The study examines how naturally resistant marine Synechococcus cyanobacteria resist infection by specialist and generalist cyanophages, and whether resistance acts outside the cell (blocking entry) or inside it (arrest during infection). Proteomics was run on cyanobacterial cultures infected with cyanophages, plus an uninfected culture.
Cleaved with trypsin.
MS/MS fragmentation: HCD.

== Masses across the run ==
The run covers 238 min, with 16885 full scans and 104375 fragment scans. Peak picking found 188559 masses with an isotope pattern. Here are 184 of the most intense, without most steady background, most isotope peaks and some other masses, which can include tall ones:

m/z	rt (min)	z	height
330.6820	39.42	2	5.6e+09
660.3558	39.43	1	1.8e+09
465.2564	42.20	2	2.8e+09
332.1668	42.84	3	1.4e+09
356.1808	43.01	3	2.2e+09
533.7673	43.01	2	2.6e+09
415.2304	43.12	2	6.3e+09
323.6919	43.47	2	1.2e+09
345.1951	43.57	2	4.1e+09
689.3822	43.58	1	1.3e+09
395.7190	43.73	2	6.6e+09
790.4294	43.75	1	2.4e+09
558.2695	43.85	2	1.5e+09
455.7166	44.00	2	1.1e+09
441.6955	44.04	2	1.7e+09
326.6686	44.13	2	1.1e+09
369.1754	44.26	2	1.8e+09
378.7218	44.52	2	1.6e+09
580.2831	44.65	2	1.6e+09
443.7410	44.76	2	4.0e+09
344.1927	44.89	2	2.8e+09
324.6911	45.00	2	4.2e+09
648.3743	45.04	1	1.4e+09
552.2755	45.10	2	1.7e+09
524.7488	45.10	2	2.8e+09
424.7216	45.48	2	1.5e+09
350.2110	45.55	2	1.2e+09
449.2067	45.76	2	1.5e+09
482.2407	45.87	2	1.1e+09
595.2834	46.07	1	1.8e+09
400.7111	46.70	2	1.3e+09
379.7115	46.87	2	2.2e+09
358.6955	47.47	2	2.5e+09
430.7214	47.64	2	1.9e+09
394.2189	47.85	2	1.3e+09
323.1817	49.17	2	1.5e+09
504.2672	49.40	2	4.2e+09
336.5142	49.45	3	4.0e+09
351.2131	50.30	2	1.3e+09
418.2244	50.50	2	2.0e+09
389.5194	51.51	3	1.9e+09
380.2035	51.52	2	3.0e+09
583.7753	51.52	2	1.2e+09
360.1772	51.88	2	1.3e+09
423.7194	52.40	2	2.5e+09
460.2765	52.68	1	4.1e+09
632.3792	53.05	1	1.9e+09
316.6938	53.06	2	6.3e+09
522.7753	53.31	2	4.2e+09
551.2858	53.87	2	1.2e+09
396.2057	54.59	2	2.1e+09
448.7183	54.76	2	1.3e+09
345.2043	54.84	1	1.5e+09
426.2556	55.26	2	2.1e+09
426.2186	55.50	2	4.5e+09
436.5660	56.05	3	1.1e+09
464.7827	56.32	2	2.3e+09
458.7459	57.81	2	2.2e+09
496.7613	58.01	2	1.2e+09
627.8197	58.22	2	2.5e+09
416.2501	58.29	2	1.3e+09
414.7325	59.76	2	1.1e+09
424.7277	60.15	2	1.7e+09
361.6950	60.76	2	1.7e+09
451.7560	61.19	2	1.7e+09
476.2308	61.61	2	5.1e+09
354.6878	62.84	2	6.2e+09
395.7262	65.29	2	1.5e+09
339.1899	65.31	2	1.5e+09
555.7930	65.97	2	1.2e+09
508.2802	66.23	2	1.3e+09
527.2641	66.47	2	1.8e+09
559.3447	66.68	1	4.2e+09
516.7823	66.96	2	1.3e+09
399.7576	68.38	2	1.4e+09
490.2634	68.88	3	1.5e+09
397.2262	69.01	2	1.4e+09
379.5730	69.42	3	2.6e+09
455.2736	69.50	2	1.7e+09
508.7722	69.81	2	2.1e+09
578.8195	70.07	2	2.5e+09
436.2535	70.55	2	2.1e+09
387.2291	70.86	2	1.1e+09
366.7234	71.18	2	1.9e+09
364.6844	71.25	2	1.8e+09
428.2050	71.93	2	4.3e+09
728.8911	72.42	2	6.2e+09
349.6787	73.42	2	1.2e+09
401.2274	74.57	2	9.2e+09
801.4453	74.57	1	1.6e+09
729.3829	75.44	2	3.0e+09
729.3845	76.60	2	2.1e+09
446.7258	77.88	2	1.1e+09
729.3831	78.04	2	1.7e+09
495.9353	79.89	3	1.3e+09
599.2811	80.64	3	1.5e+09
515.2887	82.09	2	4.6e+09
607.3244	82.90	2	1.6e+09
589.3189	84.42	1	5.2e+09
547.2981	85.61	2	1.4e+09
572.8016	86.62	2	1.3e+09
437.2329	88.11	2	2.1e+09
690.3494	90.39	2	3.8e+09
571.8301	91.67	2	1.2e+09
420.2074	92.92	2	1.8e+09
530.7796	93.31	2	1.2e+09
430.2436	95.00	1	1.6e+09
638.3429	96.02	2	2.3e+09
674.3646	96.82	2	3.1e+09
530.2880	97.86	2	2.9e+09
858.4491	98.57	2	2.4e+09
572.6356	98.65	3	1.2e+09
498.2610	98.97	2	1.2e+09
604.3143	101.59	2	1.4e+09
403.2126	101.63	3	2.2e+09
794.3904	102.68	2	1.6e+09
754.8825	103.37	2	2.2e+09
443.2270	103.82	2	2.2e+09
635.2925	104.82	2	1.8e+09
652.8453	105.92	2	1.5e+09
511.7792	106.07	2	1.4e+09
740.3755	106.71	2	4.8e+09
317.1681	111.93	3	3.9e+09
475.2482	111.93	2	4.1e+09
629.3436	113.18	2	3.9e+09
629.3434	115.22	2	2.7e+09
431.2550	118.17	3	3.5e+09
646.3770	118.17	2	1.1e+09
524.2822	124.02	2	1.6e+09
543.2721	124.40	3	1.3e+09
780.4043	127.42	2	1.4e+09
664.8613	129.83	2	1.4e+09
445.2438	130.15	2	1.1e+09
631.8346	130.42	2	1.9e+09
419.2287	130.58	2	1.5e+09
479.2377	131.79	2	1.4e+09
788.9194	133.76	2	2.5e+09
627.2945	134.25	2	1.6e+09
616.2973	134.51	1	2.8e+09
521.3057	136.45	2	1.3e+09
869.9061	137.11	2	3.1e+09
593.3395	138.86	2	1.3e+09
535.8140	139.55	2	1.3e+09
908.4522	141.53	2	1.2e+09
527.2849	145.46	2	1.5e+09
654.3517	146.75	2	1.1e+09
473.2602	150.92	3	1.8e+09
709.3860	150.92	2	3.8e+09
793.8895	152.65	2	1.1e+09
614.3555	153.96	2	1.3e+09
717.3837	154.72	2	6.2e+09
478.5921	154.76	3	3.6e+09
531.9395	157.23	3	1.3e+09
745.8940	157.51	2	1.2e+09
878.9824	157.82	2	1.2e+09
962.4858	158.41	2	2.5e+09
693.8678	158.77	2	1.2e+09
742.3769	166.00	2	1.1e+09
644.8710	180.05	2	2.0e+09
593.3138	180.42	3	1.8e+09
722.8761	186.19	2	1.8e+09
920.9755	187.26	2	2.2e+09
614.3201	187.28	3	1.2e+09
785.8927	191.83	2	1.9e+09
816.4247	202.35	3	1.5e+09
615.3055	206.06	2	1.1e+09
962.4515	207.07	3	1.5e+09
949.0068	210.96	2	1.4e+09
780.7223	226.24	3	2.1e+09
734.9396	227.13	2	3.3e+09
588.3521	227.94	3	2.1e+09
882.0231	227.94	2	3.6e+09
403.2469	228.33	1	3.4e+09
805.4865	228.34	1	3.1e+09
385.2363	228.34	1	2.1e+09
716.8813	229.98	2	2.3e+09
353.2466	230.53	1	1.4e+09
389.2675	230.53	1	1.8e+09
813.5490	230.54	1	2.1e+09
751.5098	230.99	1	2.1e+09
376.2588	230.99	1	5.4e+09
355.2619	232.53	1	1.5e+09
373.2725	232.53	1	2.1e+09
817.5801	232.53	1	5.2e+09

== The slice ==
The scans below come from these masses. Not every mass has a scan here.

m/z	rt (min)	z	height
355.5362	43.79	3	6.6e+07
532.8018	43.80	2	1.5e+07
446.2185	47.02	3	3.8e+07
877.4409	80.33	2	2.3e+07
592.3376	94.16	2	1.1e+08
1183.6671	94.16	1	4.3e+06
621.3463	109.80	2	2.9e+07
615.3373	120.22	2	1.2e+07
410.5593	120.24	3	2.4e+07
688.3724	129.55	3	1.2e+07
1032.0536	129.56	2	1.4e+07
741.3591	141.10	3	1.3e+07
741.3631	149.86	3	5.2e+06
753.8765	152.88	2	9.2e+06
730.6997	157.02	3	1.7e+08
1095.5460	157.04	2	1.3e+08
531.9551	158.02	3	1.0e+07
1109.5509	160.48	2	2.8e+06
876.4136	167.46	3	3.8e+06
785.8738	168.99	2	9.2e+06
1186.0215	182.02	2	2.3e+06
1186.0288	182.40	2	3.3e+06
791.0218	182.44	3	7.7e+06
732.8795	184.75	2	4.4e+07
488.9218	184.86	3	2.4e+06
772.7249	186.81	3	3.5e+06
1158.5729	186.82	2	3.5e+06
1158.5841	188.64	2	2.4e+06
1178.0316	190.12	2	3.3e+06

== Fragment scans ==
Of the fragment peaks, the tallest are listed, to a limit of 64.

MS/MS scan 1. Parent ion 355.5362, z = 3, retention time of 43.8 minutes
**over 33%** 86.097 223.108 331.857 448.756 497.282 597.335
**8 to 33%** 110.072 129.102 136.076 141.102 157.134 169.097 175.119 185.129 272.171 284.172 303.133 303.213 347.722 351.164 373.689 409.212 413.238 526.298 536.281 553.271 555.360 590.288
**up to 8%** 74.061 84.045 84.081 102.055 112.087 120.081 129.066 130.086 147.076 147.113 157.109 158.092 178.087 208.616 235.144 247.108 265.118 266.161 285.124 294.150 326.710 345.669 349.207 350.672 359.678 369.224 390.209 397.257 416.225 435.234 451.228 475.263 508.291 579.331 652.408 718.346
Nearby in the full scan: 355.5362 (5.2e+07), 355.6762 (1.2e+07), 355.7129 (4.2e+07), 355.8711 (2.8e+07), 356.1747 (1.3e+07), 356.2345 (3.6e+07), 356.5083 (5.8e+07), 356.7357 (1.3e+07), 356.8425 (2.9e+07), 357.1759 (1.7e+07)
Possible sequences:
#1 APAQTARPPR (prob. 99%)
Assigned peaks:
74.061	Imm-T
84.045	Imm-Q-NH3
112.087	Imm-R-NH3
141.102	a2
157.109	y1-H2O
158.092	y1-NH3
169.097	b2
175.119	y1
272.171	y2
331.857	y9^3
349.207	y6^2
351.164	b4-NH3
369.224	y3
413.238	y7^2
448.756	y8^2
451.228	b5-H2O
497.282	y9^2
579.331	y5-NH3

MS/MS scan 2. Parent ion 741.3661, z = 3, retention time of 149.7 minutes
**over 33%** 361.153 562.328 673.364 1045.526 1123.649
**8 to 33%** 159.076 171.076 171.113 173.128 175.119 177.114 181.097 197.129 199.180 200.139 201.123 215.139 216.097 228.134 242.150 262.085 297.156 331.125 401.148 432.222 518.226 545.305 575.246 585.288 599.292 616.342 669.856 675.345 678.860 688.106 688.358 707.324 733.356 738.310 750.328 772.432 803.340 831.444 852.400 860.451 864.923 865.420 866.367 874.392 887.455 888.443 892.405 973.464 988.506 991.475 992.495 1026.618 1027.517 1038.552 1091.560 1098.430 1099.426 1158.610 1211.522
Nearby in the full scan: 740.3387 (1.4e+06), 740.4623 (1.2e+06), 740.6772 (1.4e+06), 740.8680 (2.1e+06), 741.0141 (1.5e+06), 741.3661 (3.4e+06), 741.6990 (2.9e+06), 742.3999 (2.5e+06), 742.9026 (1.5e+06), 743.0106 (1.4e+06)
Possible sequences:
#1 M[Oxidation]P[Oxidation]SAVGYQPTLGTDVGALQER (prob. 70%)
Assigned peaks:
175.119	y1
228.134	int AVG
242.150	int GAL
401.148	b4-H2O
432.222	y3
518.226	b5
545.305	y4
575.246	b6
585.288	int PTLGTD
616.342	y5
669.856	y13-H2O^2
673.364	y6
678.860	y13^2
738.310	b7
772.432	y7
866.367	b8
887.455	y8
988.506	y9
1027.517	y10-H2O
1045.526	y10
1158.610	y11

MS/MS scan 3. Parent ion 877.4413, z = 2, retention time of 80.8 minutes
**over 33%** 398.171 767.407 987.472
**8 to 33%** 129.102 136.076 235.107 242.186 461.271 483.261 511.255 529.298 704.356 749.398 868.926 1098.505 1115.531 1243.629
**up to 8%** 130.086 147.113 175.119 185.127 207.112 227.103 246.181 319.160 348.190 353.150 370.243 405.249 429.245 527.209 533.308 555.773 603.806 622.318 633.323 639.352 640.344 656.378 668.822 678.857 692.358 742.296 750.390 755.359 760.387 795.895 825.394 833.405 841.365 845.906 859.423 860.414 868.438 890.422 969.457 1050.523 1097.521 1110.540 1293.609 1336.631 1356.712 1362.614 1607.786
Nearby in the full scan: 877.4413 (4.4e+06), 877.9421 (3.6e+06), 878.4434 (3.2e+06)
Possible sequences:
#1 YAYLKQPGEAGDSQVK (prob. 99%)
Assigned peaks:
129.102	y1-H2O
130.086	y1-NH3
136.076	Imm-Y
147.113	y1
207.112	a2
235.107	b2
242.186	int LK
246.181	y2
348.190	int AYL
370.243	int LKQ
398.171	b3
405.249	int YLK
461.271	y4
483.261	a4
511.255	b4
527.209	int PGEAGD
533.308	int YLKQ
622.318	y12^2
633.323	y6
639.352	b5
678.857	y13^2
704.356	y7
749.398	b6-H2O
760.387	y14^2
767.407	b6
833.405	y8
868.438	p-H2O^2
868.926	p-NH3^2
890.422	y9
969.457	y10-H2O
987.472	y10
1050.523	b9
1097.521	y11-H2O
1098.505	y11-NH3
1115.531	y11
1243.629	y12
1293.609	b12
1356.712	y13

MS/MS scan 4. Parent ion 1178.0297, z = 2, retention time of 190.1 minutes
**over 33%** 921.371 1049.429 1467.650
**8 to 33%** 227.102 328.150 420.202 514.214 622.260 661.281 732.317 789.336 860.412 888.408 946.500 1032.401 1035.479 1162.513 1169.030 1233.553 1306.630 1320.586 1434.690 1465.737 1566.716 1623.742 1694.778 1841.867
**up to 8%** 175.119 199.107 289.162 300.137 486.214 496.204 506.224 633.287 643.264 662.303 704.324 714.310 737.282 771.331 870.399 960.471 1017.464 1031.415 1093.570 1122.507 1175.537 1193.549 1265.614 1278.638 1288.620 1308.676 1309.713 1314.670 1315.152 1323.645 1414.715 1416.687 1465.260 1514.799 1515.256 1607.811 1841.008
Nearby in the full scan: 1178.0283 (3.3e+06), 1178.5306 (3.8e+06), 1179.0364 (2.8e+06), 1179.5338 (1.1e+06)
Possible sequences:
#1 PETGEFAGVFSAIQPSDSDMGGR (prob. 99%)
Assigned peaks:
175.119	y1
199.107	a2
227.102	b2
289.162	y3
328.150	b3
420.202	y4
496.204	b5-H2O
514.214	b5
622.260	y6
633.287	a6
661.281	b6
704.324	a7
714.310	b7-H2O
732.317	b7
737.282	y7
771.331	b8-H2O
789.336	b8
860.412	a9
870.399	b9-H2O
888.408	b9
921.371	y9
1017.464	b10-H2O
1031.415	y10-H2O
1032.401	y10-NH3
1035.479	b10
1049.429	y10
1122.507	b11
1162.513	y11
1169.030	p-H2O^2
1175.537	b12-H2O
1193.549	b12
1233.553	y12
1278.638	a13
1288.620	b13-H2O
1306.630	b13
1320.586	y13
1416.687	b14-H2O
1434.690	b14
1467.650	y14
1566.716	y15
1623.742	y16
1694.778	y17

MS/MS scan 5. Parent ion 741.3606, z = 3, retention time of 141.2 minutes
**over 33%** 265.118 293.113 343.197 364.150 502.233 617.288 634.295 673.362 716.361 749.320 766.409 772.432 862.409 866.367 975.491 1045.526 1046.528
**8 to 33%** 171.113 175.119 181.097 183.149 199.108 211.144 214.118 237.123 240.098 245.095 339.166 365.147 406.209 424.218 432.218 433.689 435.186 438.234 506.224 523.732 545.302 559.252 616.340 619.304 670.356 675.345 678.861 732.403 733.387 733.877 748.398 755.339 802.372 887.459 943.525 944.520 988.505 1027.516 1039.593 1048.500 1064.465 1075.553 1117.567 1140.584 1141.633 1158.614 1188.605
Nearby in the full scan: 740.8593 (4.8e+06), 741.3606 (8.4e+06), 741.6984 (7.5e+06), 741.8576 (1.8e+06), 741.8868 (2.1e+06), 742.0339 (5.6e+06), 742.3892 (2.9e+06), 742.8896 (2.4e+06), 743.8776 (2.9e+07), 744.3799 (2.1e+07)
Possible sequences:
#1 M[Dioxidation]PSAVGYQPTLGTDVGALQER (prob. 70%)
Assigned peaks:
175.119	y1
432.218	y3
545.302	y4
616.340	y5
670.356	y13-NH3^2
673.362	y6
678.861	y13^2
733.877	y14-H2O^2
772.432	y7
866.367	b8
887.459	y8
988.505	y9
1027.516	y10-H2O
1045.526	y10
1046.528	y10 M+1
1064.465	b10
1140.584	y11-H2O
1158.614	y11

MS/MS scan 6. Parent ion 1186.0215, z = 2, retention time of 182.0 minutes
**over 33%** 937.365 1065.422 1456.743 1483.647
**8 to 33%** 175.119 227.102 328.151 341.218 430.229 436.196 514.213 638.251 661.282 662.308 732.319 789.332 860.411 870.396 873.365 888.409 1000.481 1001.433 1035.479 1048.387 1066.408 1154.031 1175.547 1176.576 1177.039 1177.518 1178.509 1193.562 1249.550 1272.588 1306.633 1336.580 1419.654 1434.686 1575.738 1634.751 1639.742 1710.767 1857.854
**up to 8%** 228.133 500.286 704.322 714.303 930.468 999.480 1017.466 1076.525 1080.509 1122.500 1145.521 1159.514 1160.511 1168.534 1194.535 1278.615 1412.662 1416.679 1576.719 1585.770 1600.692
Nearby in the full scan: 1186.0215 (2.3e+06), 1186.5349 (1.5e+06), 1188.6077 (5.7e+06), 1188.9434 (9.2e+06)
Compared with scan 4, this peptide measures about 15.98 Da heavier. Shared peaks include scan 4's b8, b9, b10, b11, b12, b13, b14 and y1. Shifted by that mass: scan 4's y4 to 436.196, y6 to 638.251, y9 to 937.365, y10 to 1065.422, y11 to 1178.509.
Possible sequences:
#1 PETGEFAGVFSAIQPSDSDM[Oxidation]GGR (prob. 90%)
Assigned peaks:
175.119	y1
227.102	b2
228.133	int AGV
328.151	b3
436.196	y4
514.213	b5
638.251	y6
661.282	b6
704.322	a7
714.303	b7-H2O
732.319	b7
789.332	b8
860.411	a9
870.396	b9-H2O
873.365	y9-CH4SO
888.409	b9
937.365	y9
1001.433	y10-CH4SO
1017.466	b10-H2O
1035.479	b10
1048.387	y10-NH3
1065.422	y10
1122.500	b11
1154.031	p-CH4SO^2
1160.511	y11-H2O
1175.547	b12-H2O
1177.039	p-H2O^2
1177.518	p-NH3^2
1178.509	y11
1193.562	b12
1249.550	y12
1306.633	b13
1336.580	y13
1416.679	b14-H2O
1419.654	y14-CH4SO
1434.686	b14
1483.647	y14
1575.738	y16-CH4SO
1639.742	y16
1710.767	y17
1857.854	y18

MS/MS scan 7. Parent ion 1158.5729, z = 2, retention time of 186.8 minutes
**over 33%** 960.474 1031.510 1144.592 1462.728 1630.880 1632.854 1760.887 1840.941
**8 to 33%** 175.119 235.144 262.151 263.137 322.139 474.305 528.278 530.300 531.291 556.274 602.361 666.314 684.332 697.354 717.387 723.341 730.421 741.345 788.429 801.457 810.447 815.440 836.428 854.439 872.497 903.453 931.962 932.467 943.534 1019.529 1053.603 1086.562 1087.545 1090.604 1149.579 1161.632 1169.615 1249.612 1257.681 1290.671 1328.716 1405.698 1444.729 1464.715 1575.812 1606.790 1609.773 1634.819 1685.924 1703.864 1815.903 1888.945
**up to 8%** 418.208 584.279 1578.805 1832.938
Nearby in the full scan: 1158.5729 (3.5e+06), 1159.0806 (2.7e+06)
Possible sequences:
#1 VEAGAGAGAGIGDEAFAAAGAQLVSR (prob. 90%)
Assigned peaks:
175.119	y1
262.151	y2
474.305	y4
528.278	a7
556.274	b7
602.361	y5
666.314	b9-H2O
684.332	b9
723.341	b10-H2O
730.421	y7
741.345	b10
801.457	y8
836.428	b11-H2O
854.439	b11
872.497	y9
943.534	y10
1090.604	y11
1144.592	y12-NH3
1149.579	p-H2O^2
1161.632	y12
1290.671	y13
1405.698	y14
1444.729	y15-H2O
1462.728	y15
1575.812	y16
1632.854	y17
1703.864	y18
1760.887	y19
1888.945	y21

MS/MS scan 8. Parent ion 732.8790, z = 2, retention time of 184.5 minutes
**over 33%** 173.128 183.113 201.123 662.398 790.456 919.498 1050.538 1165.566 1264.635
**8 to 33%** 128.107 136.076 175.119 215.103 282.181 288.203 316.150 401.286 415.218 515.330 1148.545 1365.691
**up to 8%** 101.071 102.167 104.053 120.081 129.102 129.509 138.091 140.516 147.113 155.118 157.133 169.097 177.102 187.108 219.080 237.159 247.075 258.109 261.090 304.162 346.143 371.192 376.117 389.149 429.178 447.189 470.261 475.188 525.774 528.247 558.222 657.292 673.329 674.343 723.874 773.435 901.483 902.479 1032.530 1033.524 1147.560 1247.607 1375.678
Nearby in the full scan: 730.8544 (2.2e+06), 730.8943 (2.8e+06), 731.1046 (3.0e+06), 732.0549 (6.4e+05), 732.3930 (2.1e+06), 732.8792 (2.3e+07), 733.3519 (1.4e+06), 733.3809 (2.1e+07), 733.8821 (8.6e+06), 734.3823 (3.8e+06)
Possible sequences:
#1 VTVDMEQFNLLR (prob. 99%)
Assigned peaks:
101.071	Imm-Q
104.053	Imm-M
120.081	Imm-F
173.128	a2
175.119	y1
183.113	b2-H2O
187.108	int VD-CO
201.123	b2
215.103	int VD
219.080	int DM-CO
247.075	int DM
258.109	int EQ
261.090	int ME
282.181	b3-H2O
288.203	y2
316.150	int TVD
346.143	int VDM
376.117	int DME
389.149	int MEQ
401.286	y3
415.218	b4
447.189	int TVDM
475.188	int VDME
515.330	y4
525.774	y8^2
528.247	b5-H2O
657.292	b6-H2O
662.398	y5
674.343	y11-H2O^2
723.874	p-H2O^2
773.435	y6-NH3
790.456	y6
901.483	y7-H2O
902.479	y7-NH3
919.498	y7
1032.530	y8-H2O
1033.524	y8-H2O M+1
1050.538	y8
1147.560	y9-H2O
1148.545	y9-NH3
1165.566	y9
1247.607	y10-NH3
1264.635	y10
1365.691	y11

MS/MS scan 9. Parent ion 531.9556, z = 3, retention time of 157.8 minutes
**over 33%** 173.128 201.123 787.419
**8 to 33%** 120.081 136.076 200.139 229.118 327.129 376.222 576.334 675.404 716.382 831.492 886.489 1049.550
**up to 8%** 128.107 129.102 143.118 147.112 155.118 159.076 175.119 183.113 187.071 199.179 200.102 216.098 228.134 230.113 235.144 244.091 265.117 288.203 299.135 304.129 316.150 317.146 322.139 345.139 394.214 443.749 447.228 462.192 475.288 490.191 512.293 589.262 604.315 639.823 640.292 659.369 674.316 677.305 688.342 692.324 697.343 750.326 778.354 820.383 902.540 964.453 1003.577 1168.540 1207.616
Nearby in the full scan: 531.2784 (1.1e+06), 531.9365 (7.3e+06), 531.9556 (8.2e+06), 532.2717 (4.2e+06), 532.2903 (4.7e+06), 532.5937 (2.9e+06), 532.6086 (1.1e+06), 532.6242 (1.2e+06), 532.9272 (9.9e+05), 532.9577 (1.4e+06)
Possible sequences:
#1 DIFSQTAGVVTVTQK (prob. 99%)
Assigned peaks:
120.081	Imm-F
129.102	y1-H2O
147.112	y1
201.123	a2
228.134	int AGV
229.118	b2
230.113	int TAG
299.135	int SQT-H2O
317.146	int SQT
376.222	y3
475.288	y4
576.334	y5
674.316	b6-H2O
675.404	y6
692.324	b6
820.383	b8
831.492	y8
1003.577	y10

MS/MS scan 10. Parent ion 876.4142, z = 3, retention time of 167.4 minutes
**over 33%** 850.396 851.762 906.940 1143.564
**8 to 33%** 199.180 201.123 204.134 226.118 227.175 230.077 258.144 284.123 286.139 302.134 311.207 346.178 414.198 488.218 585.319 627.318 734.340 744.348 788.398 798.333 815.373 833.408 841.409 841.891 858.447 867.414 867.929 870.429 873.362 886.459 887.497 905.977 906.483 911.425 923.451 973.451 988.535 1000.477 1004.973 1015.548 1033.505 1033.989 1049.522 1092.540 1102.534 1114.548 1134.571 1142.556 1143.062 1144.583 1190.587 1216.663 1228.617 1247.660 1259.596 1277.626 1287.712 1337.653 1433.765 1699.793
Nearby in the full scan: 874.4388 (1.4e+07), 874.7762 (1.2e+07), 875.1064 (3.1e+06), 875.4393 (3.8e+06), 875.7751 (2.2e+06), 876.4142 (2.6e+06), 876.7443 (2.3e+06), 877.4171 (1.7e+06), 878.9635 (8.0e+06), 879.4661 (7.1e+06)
Possible sequences:
#1 ATEVNNWLPDLDGTNTTSAHDLSR (prob. 90%)
Assigned peaks:
284.123	b3-H2O
286.139	int LDG
302.134	b3
627.318	y5
744.348	y14^2
798.333	b7-NH3
815.373	b7
841.891	y16-NH3^2
850.396	y16^2
906.940	y17^2
911.425	b8-NH3
1259.596	y12
1699.793	y16

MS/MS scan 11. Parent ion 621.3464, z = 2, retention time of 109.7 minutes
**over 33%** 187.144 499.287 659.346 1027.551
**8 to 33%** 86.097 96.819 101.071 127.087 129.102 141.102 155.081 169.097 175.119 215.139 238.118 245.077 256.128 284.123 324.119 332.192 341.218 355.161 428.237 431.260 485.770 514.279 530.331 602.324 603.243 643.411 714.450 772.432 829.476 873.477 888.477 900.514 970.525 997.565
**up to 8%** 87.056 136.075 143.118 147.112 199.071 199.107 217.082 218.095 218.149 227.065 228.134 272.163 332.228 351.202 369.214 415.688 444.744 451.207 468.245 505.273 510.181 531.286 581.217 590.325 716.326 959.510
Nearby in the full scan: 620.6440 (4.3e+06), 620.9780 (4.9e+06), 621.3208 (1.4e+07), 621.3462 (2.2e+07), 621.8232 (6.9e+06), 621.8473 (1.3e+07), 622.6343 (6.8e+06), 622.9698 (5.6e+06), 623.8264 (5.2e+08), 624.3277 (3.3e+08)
Possible sequences:
#1 TIGPTLGAENIR (prob. 99%)
Assigned peaks:
86.097	Imm-L/I
87.056	Imm-N
127.087	int GP-CO
155.081	int GP
175.119	y1
187.144	a2
199.107	int PT
215.139	b2
228.134	int NI
238.118	int GPT-H2O
256.128	int GPT
272.163	b3
341.218	a4
351.202	b4-H2O
369.214	b4
428.237	y8-H2O^2
485.770	y9^2
505.273	y10-H2O^2
514.279	y10^2
531.286	y4
602.324	y5
659.346	y6
772.432	y7
873.477	y8
970.525	y9
1027.551	y10

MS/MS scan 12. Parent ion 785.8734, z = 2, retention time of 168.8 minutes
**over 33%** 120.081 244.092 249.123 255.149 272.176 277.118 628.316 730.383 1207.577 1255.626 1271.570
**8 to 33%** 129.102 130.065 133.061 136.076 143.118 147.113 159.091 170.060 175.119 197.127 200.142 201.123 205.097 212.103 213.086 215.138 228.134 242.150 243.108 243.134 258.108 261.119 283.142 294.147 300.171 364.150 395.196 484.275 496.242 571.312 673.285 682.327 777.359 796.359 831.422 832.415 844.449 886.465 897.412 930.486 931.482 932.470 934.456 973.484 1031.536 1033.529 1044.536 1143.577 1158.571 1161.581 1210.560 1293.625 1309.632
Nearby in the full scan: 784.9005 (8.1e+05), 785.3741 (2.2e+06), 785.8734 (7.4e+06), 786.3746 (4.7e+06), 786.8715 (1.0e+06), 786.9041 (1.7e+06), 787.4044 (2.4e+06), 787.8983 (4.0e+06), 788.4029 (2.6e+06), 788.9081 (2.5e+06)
Possible sequences:
#1 WLGGM[Oxidation]LTNWTTM[Oxidation]K (prob. 99%)
Assigned peaks:
129.102	y1-H2O
147.113	y1
159.091	Imm-W
228.134	int LGG
272.176	a2
277.118	y2-NH3
294.147	y2
300.171	b2
395.196	y3
496.242	y4
682.327	y5
777.359	p-NH3^2
796.359	y6
897.412	y7
1207.577	y11-CH4SO
1271.570	y11

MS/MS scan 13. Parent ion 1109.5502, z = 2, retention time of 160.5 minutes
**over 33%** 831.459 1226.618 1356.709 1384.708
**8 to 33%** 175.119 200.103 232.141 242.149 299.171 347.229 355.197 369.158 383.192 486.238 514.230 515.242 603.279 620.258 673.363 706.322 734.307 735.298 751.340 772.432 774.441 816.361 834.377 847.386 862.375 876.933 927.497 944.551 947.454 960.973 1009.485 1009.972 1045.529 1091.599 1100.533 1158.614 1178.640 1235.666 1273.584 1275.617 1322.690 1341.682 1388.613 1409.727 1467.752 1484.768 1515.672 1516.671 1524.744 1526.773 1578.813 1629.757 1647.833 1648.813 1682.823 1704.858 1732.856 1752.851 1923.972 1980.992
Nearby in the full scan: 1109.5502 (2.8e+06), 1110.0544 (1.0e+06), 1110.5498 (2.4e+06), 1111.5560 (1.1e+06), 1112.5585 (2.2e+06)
Possible sequences: no reliable match

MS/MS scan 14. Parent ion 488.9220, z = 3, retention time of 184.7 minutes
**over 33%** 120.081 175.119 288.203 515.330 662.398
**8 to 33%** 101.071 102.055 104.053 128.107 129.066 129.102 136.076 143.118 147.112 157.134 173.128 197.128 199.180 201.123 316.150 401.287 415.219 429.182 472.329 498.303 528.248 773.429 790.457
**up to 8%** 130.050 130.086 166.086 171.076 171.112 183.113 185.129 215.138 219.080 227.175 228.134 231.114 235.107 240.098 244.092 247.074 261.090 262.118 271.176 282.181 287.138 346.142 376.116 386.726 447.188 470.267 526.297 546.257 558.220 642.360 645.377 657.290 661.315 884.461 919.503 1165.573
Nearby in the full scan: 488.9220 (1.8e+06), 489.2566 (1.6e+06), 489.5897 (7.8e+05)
Same neutral mass as scan 8, at another charge and at about the same time. The peaks in common include that scan's y1, y2, y3, y4, y5, y6, y7 and y9.
Possible sequences:
#1 VTVDMEQFNLLR (prob. 99%)
Assigned peaks:
101.071	Imm-Q
102.055	Imm-E
104.053	Imm-M
120.081	Imm-F
173.128	a2
175.119	y1
183.113	b2-H2O
199.180	int LL-CO
201.123	b2
219.080	int DM-CO
227.175	int LL
228.134	int NL
247.074	int DM
261.090	int ME
262.118	int FN
271.176	y2-NH3
282.181	b3-H2O
288.203	y2
316.150	int TVD
346.142	int VDM
376.116	int DME
401.287	y3
415.219	b4
447.188	int TVDM
498.303	y4-NH3
515.330	y4
528.248	b5-H2O
546.257	b5
645.377	y5-NH3
657.290	b6-H2O
662.398	y5
773.429	y6-NH3
790.457	y6
919.503	y7
1165.573	y9

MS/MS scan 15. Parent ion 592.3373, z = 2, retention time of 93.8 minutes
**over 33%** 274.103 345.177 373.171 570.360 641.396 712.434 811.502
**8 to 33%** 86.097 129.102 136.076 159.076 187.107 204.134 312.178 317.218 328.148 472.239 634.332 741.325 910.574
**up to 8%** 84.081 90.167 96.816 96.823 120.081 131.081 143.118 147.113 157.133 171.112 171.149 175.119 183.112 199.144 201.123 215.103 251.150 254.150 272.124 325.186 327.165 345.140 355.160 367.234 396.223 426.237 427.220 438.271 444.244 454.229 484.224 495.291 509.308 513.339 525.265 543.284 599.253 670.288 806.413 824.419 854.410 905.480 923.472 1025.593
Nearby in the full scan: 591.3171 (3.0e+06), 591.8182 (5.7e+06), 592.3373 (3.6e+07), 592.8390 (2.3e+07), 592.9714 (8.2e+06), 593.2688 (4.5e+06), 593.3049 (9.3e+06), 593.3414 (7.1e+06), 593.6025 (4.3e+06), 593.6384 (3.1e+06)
Possible sequences:
#1 TGDVVAAGPVLGK (prob. 99%)
Assigned peaks:
84.081	Imm-K-NH3
86.097	Imm-L/I
129.102	y1-H2O
131.081	a2
143.118	int VA-CO
147.113	y1
159.076	b2
171.112	int VA
171.149	int VV-CO
187.107	y2-NH3
199.144	int VV
204.134	y2
215.103	int DV
254.150	int GPV
272.124	int GDV
274.103	b3
317.218	y3
325.186	int AGPV
345.177	a4
355.160	b4-H2O
367.234	int GPVL
373.171	b4
444.244	a5
454.229	b5-H2O
472.239	b5
513.339	y5
525.265	b6-H2O
570.360	y6
641.396	y7
712.434	y8
811.502	y9
910.574	y10
1025.593	y11

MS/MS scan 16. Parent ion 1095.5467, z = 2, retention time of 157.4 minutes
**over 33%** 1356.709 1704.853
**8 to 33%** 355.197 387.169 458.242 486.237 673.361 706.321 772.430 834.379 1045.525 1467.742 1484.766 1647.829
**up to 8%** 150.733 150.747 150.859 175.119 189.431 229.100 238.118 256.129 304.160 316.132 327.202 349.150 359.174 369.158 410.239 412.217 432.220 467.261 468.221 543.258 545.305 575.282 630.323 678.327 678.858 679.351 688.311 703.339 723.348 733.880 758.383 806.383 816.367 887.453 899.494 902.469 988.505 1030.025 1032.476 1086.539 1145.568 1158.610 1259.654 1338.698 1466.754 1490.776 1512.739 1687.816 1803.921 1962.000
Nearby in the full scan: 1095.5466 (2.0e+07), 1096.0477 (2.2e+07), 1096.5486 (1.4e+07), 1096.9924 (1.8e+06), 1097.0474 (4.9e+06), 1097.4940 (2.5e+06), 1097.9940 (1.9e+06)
Possible sequences:
#1 MPSAVGYQPTLGTDVGALQER (prob. 99%)
Assigned peaks:
175.119	y1
229.100	b2
238.118	int PSA-H2O
256.129	int PSA
304.160	y2
316.132	b3
349.150	int GYQ
355.197	int PSAV
359.174	a4
369.158	b4-H2O
387.169	b4
412.217	int PSAVG
432.220	y3
458.242	a5
486.237	b5
543.258	b6
545.305	y4
575.282	int PSAVGY
673.361	y6
678.327	a7
678.858	y13^2
688.311	b7-H2O
706.321	b7
733.880	y14-H2O^2
772.430	y7
806.383	a8
816.367	b8-H2O
834.379	b8
887.453	y8
902.469	y17^2
988.505	y9
1030.025	y20^2
1032.476	b10
1045.525	y10
1086.539	p-H2O^2
1145.568	b11
1158.610	y11
1259.654	y12
1338.698	y13-H2O
1356.709	y13
1466.754	y14-H2O
1467.742	y14-NH3
1484.766	y14
1647.829	y15
1687.816	y16-NH3
1704.853	y16
1803.921	y17
1962.000	y19

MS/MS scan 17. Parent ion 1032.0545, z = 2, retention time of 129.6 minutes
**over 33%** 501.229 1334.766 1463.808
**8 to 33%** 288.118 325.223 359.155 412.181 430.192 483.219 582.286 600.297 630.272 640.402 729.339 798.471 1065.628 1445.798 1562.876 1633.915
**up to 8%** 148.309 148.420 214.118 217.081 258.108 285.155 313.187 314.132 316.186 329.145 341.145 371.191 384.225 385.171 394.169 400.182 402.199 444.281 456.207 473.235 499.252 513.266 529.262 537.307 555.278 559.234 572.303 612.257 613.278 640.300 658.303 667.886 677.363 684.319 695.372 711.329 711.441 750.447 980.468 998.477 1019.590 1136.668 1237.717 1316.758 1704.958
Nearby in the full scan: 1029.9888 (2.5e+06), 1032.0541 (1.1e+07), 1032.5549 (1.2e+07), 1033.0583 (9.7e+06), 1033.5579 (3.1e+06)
Possible sequences:
#1 TDAAAAVEPTAPAVSAPVKPTV (prob. 99%)
Assigned peaks:
214.118	int AAA
217.081	b2
258.108	int DAA
285.155	int AAAA
288.118	b3
313.187	int AAAV
316.186	y3
325.223	int PVK
329.145	int DAAA
341.145	b4-H2O
359.155	b4
371.191	int AAVE
402.199	a5
412.181	b5-H2O
430.192	b5
444.281	y4
473.235	a6
483.219	b6-H2O
501.229	b6
572.303	a7
582.286	b7-H2O
600.297	b7
640.402	y6
667.886	y14^2
711.329	b8-H2O
711.441	y7
729.339	b8
798.471	y8
980.468	b11-H2O
998.477	b11
1065.628	y11
1136.668	y12
1237.717	y13
1316.758	y14-H2O
1334.766	y14
1445.798	y15-H2O
1463.808	y15
1562.876	y16
1633.915	y17
1704.958	y18

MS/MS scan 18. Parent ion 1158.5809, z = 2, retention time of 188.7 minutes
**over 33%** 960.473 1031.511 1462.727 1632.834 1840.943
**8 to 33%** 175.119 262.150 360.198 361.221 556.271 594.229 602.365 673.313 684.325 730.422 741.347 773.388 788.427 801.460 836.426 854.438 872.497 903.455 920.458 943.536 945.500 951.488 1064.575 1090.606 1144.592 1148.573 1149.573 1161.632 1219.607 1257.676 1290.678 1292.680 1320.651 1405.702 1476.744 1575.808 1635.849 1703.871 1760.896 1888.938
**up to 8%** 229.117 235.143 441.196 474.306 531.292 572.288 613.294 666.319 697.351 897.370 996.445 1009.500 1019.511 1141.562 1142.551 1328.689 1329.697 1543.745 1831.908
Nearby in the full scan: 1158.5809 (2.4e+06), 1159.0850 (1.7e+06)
The same precursor as scan 7, but 2 min later. The peaks in common include scan 7's y13, y14, y15, y16, y17, y18, y19 and y21.
Possible sequences:
#1 VEAGAGAGAGIGDEAFAAAGAQLVSR (prob. 99%)
Assigned peaks:
175.119	y1
229.117	b2
262.150	y2
361.221	y3
474.306	y4
556.271	b7
602.365	y5
613.294	b8
666.319	b9-H2O
684.325	b9
730.422	y7
741.347	b10
801.460	y8
836.426	b11-H2O
854.438	b11
872.497	y9
943.536	y10
1090.606	y11
1144.592	y12-NH3
1149.573	p-H2O^2
1161.632	y12
1290.678	y13
1405.702	y14
1462.727	y15
1575.808	y16
1632.834	y17
1703.871	y18
1760.896	y19
1831.908	y20
1888.938	y21

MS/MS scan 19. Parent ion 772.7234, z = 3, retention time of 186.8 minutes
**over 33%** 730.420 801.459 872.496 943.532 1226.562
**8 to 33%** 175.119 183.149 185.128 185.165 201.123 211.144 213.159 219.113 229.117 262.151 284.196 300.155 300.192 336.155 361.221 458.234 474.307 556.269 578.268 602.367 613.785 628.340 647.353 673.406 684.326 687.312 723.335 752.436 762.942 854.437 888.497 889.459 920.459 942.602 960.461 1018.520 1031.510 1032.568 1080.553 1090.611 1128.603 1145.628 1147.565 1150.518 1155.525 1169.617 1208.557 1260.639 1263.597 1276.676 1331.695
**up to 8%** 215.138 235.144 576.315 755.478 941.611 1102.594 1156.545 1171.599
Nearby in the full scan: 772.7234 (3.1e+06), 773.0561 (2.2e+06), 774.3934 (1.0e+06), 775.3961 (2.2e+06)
Same neutral mass as scan 18, at another charge, but 2 min earlier. Recurring here: that scan's y3, y4, y5, y7, y8, y9, y10 and y11.
Possible sequences:
#1 VEAGAGAGAGIGDEAFAAAGAQLVSR (prob. 99%)
Assigned peaks:
175.119	y1
185.165	int LV-CO
201.123	a2
213.159	int LV
219.113	int AF
229.117	b2
262.151	y2
300.155	b3
300.192	int LVS
361.221	y3
474.307	y4
556.269	b7
602.367	y5
673.406	y6
684.326	b9
723.335	b10-H2O
730.420	y7
801.459	y8
854.437	b11
872.496	y9
943.532	y10
1090.611	y11
1155.525	b14
1208.557	b15-H2O
1226.562	b15

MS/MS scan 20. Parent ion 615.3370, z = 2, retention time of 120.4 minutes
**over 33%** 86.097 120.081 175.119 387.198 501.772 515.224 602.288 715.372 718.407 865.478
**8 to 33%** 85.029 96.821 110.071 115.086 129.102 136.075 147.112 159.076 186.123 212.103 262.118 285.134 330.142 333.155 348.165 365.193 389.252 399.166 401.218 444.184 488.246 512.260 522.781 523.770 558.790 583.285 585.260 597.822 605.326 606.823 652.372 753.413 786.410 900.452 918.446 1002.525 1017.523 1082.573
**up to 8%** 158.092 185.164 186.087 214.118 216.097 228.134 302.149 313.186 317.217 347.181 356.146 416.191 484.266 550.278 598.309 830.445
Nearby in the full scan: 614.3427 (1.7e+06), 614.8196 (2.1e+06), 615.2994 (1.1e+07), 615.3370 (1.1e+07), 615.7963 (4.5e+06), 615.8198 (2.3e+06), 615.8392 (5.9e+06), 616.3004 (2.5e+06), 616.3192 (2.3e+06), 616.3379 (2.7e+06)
Possible sequences:
#1 LNHFLTDITR (prob. 99%)
Assigned peaks:
86.097	Imm-L/I
110.071	Imm-H
120.081	Imm-F
158.092	y1-NH3
175.119	y1
228.134	b2
347.181	b3-H2O
348.165	b3-NH3
365.193	b3
389.252	y3
484.266	a4
501.772	y8^2
512.260	b4
550.278	y9-NH3^2
558.790	y9^2
605.326	y5
606.823	p-NH3^2
718.407	y6
865.478	y7
1002.525	y8

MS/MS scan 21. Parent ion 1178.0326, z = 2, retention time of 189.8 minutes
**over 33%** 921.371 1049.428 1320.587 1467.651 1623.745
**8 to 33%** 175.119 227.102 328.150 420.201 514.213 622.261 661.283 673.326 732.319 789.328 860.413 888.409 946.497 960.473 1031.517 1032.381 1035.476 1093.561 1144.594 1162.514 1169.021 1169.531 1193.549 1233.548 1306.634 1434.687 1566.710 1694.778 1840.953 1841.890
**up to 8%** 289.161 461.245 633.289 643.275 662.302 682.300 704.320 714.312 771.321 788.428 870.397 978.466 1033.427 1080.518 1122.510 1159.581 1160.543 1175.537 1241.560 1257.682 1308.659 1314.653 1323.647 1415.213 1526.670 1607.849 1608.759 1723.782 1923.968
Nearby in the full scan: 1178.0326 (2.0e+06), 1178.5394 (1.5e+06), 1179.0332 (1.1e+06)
Same precursor as scan 4 and at about the same time. Shared peaks include scan 4's y10, y11, y12, y13, y14, y15, y16 and y17.
Possible sequences:
#1 PETGEFAGVFSAIQPSDSDMGGR (prob. 99%)
Assigned peaks:
175.119	y1
227.102	b2
289.161	y3
328.150	b3
420.201	y4
514.213	b5
622.261	y6
633.289	a6
643.275	b6-H2O
661.283	b6
704.320	a7
714.312	b7-H2O
732.319	b7
860.413	a9
870.397	b9-H2O
888.409	b9
921.371	y9
1035.476	b10
1049.428	y10
1122.510	b11
1162.514	y11
1169.021	p-H2O^2
1169.531	p-H2O^2 M+1
1175.537	b12-H2O
1193.549	b12
1233.548	y12
1306.634	b13
1320.587	y13
1434.687	b14
1467.651	y14
1566.710	y15
1623.745	y16
1694.778	y17

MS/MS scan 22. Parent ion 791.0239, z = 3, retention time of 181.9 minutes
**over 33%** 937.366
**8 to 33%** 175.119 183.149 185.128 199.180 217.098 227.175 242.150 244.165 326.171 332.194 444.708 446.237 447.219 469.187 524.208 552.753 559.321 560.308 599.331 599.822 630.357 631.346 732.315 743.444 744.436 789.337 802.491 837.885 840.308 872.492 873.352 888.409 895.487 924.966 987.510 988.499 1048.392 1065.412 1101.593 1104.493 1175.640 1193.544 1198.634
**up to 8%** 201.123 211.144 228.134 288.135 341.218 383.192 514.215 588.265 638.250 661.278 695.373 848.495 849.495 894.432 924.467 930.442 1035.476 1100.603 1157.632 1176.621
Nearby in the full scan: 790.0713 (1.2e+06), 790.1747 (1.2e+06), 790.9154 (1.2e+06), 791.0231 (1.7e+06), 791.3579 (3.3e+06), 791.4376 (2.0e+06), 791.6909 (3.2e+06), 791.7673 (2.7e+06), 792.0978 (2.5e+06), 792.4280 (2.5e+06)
The same neutral mass as scan 6, at another charge and at about the same time. The peaks in common include that scan's b8, b9, b10, b12, y1, y6, y9 and y10.
Possible sequences:
#1 PETGEFAGVFSAIQPSDSDM[Oxidation]GGR (prob. 99%)
Assigned peaks:
175.119	y1
228.134	int AGV
469.187	y9^2
514.215	b5
524.208	y10-H2O^2
638.250	y6
661.278	b6
732.315	b7
789.337	b8
840.308	y8
888.409	b9
937.366	y9
1035.476	b10
1048.392	y10-NH3
1065.412	y10
1104.493	b11-H2O
1193.544	b12

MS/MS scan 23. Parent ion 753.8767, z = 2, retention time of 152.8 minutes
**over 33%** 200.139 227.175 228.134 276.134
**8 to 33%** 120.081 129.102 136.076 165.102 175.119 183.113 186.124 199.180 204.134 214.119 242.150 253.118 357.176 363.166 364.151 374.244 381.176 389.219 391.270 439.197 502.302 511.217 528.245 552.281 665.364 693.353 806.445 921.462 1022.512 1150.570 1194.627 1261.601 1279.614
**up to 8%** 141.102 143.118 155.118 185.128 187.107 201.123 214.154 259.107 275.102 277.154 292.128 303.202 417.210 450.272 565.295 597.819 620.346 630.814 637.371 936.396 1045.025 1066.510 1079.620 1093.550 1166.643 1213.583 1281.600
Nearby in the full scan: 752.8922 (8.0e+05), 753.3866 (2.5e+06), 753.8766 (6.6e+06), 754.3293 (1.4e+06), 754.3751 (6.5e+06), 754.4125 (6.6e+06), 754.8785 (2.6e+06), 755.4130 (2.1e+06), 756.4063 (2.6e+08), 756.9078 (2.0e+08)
Possible sequences:
#1 NIQ[Deamidated]GATDLQDFVGK (prob. 99%)
Assigned peaks:
120.081	Imm-F
129.102	y1-H2O
186.124	y2-H2O
187.107	y2-NH3
200.139	a2
204.134	y2
228.134	b2
303.202	y3
357.176	b3
450.272	y4
565.295	y5
693.353	y6
806.445	y7
921.462	y8
1022.512	y9
1093.550	y10
1150.570	y11
1261.601	y12-H2O
1279.614	y12

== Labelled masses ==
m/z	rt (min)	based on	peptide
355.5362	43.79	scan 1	APAQTARPPR
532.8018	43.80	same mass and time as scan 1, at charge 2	APAQTARPPR
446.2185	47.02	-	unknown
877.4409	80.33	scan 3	YAYLKQPGEAGDSQVK
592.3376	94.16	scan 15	TGDVVAAGPVLGK
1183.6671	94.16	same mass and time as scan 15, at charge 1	TGDVVAAGPVLGK
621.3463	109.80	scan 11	TIGPTLGAENIR
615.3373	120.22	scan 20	LNHFLTDITR
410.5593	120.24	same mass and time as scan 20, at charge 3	LNHFLTDITR
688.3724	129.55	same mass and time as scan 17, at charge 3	TDAAAAVEPTAPAVSAPVKPTV
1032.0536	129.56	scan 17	TDAAAAVEPTAPAVSAPVKPTV
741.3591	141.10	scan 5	M[Dioxidation]PSAVGYQPTLGTDVGALQER (uncertain)
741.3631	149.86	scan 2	M[Oxidation]P[Oxidation]SAVGYQPTLGTDVGALQER (uncertain)
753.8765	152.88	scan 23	NIQ[Deamidated]GATDLQDFVGK
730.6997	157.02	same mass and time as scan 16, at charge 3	MPSAVGYQPTLGTDVGALQER
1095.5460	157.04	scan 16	MPSAVGYQPTLGTDVGALQER
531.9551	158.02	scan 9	DIFSQTAGVVTVTQK
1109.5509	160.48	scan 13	unknown
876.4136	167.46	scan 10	ATEVNNWLPDLDGTNTTSAHDLSR
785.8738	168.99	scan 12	WLGGM[Oxidation]LTNWTTM[Oxidation]K
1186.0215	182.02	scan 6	PETGEFAGVFSAIQPSDSDM[Oxidation]GGR
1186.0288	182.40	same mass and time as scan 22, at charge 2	PETGEFAGVFSAIQPSDSDM[Oxidation]GGR
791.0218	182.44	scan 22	PETGEFAGVFSAIQPSDSDM[Oxidation]GGR
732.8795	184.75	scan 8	VTVDMEQFNLLR
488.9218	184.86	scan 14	VTVDMEQFNLLR
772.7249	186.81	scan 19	VEAGAGAGAGIGDEAFAAAGAQLVSR
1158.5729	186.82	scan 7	VEAGAGAGAGIGDEAFAAAGAQLVSR
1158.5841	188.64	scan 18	VEAGAGAGAGIGDEAFAAAGAQLVSR
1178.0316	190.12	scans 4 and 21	PETGEFAGVFSAIQPSDSDMGGR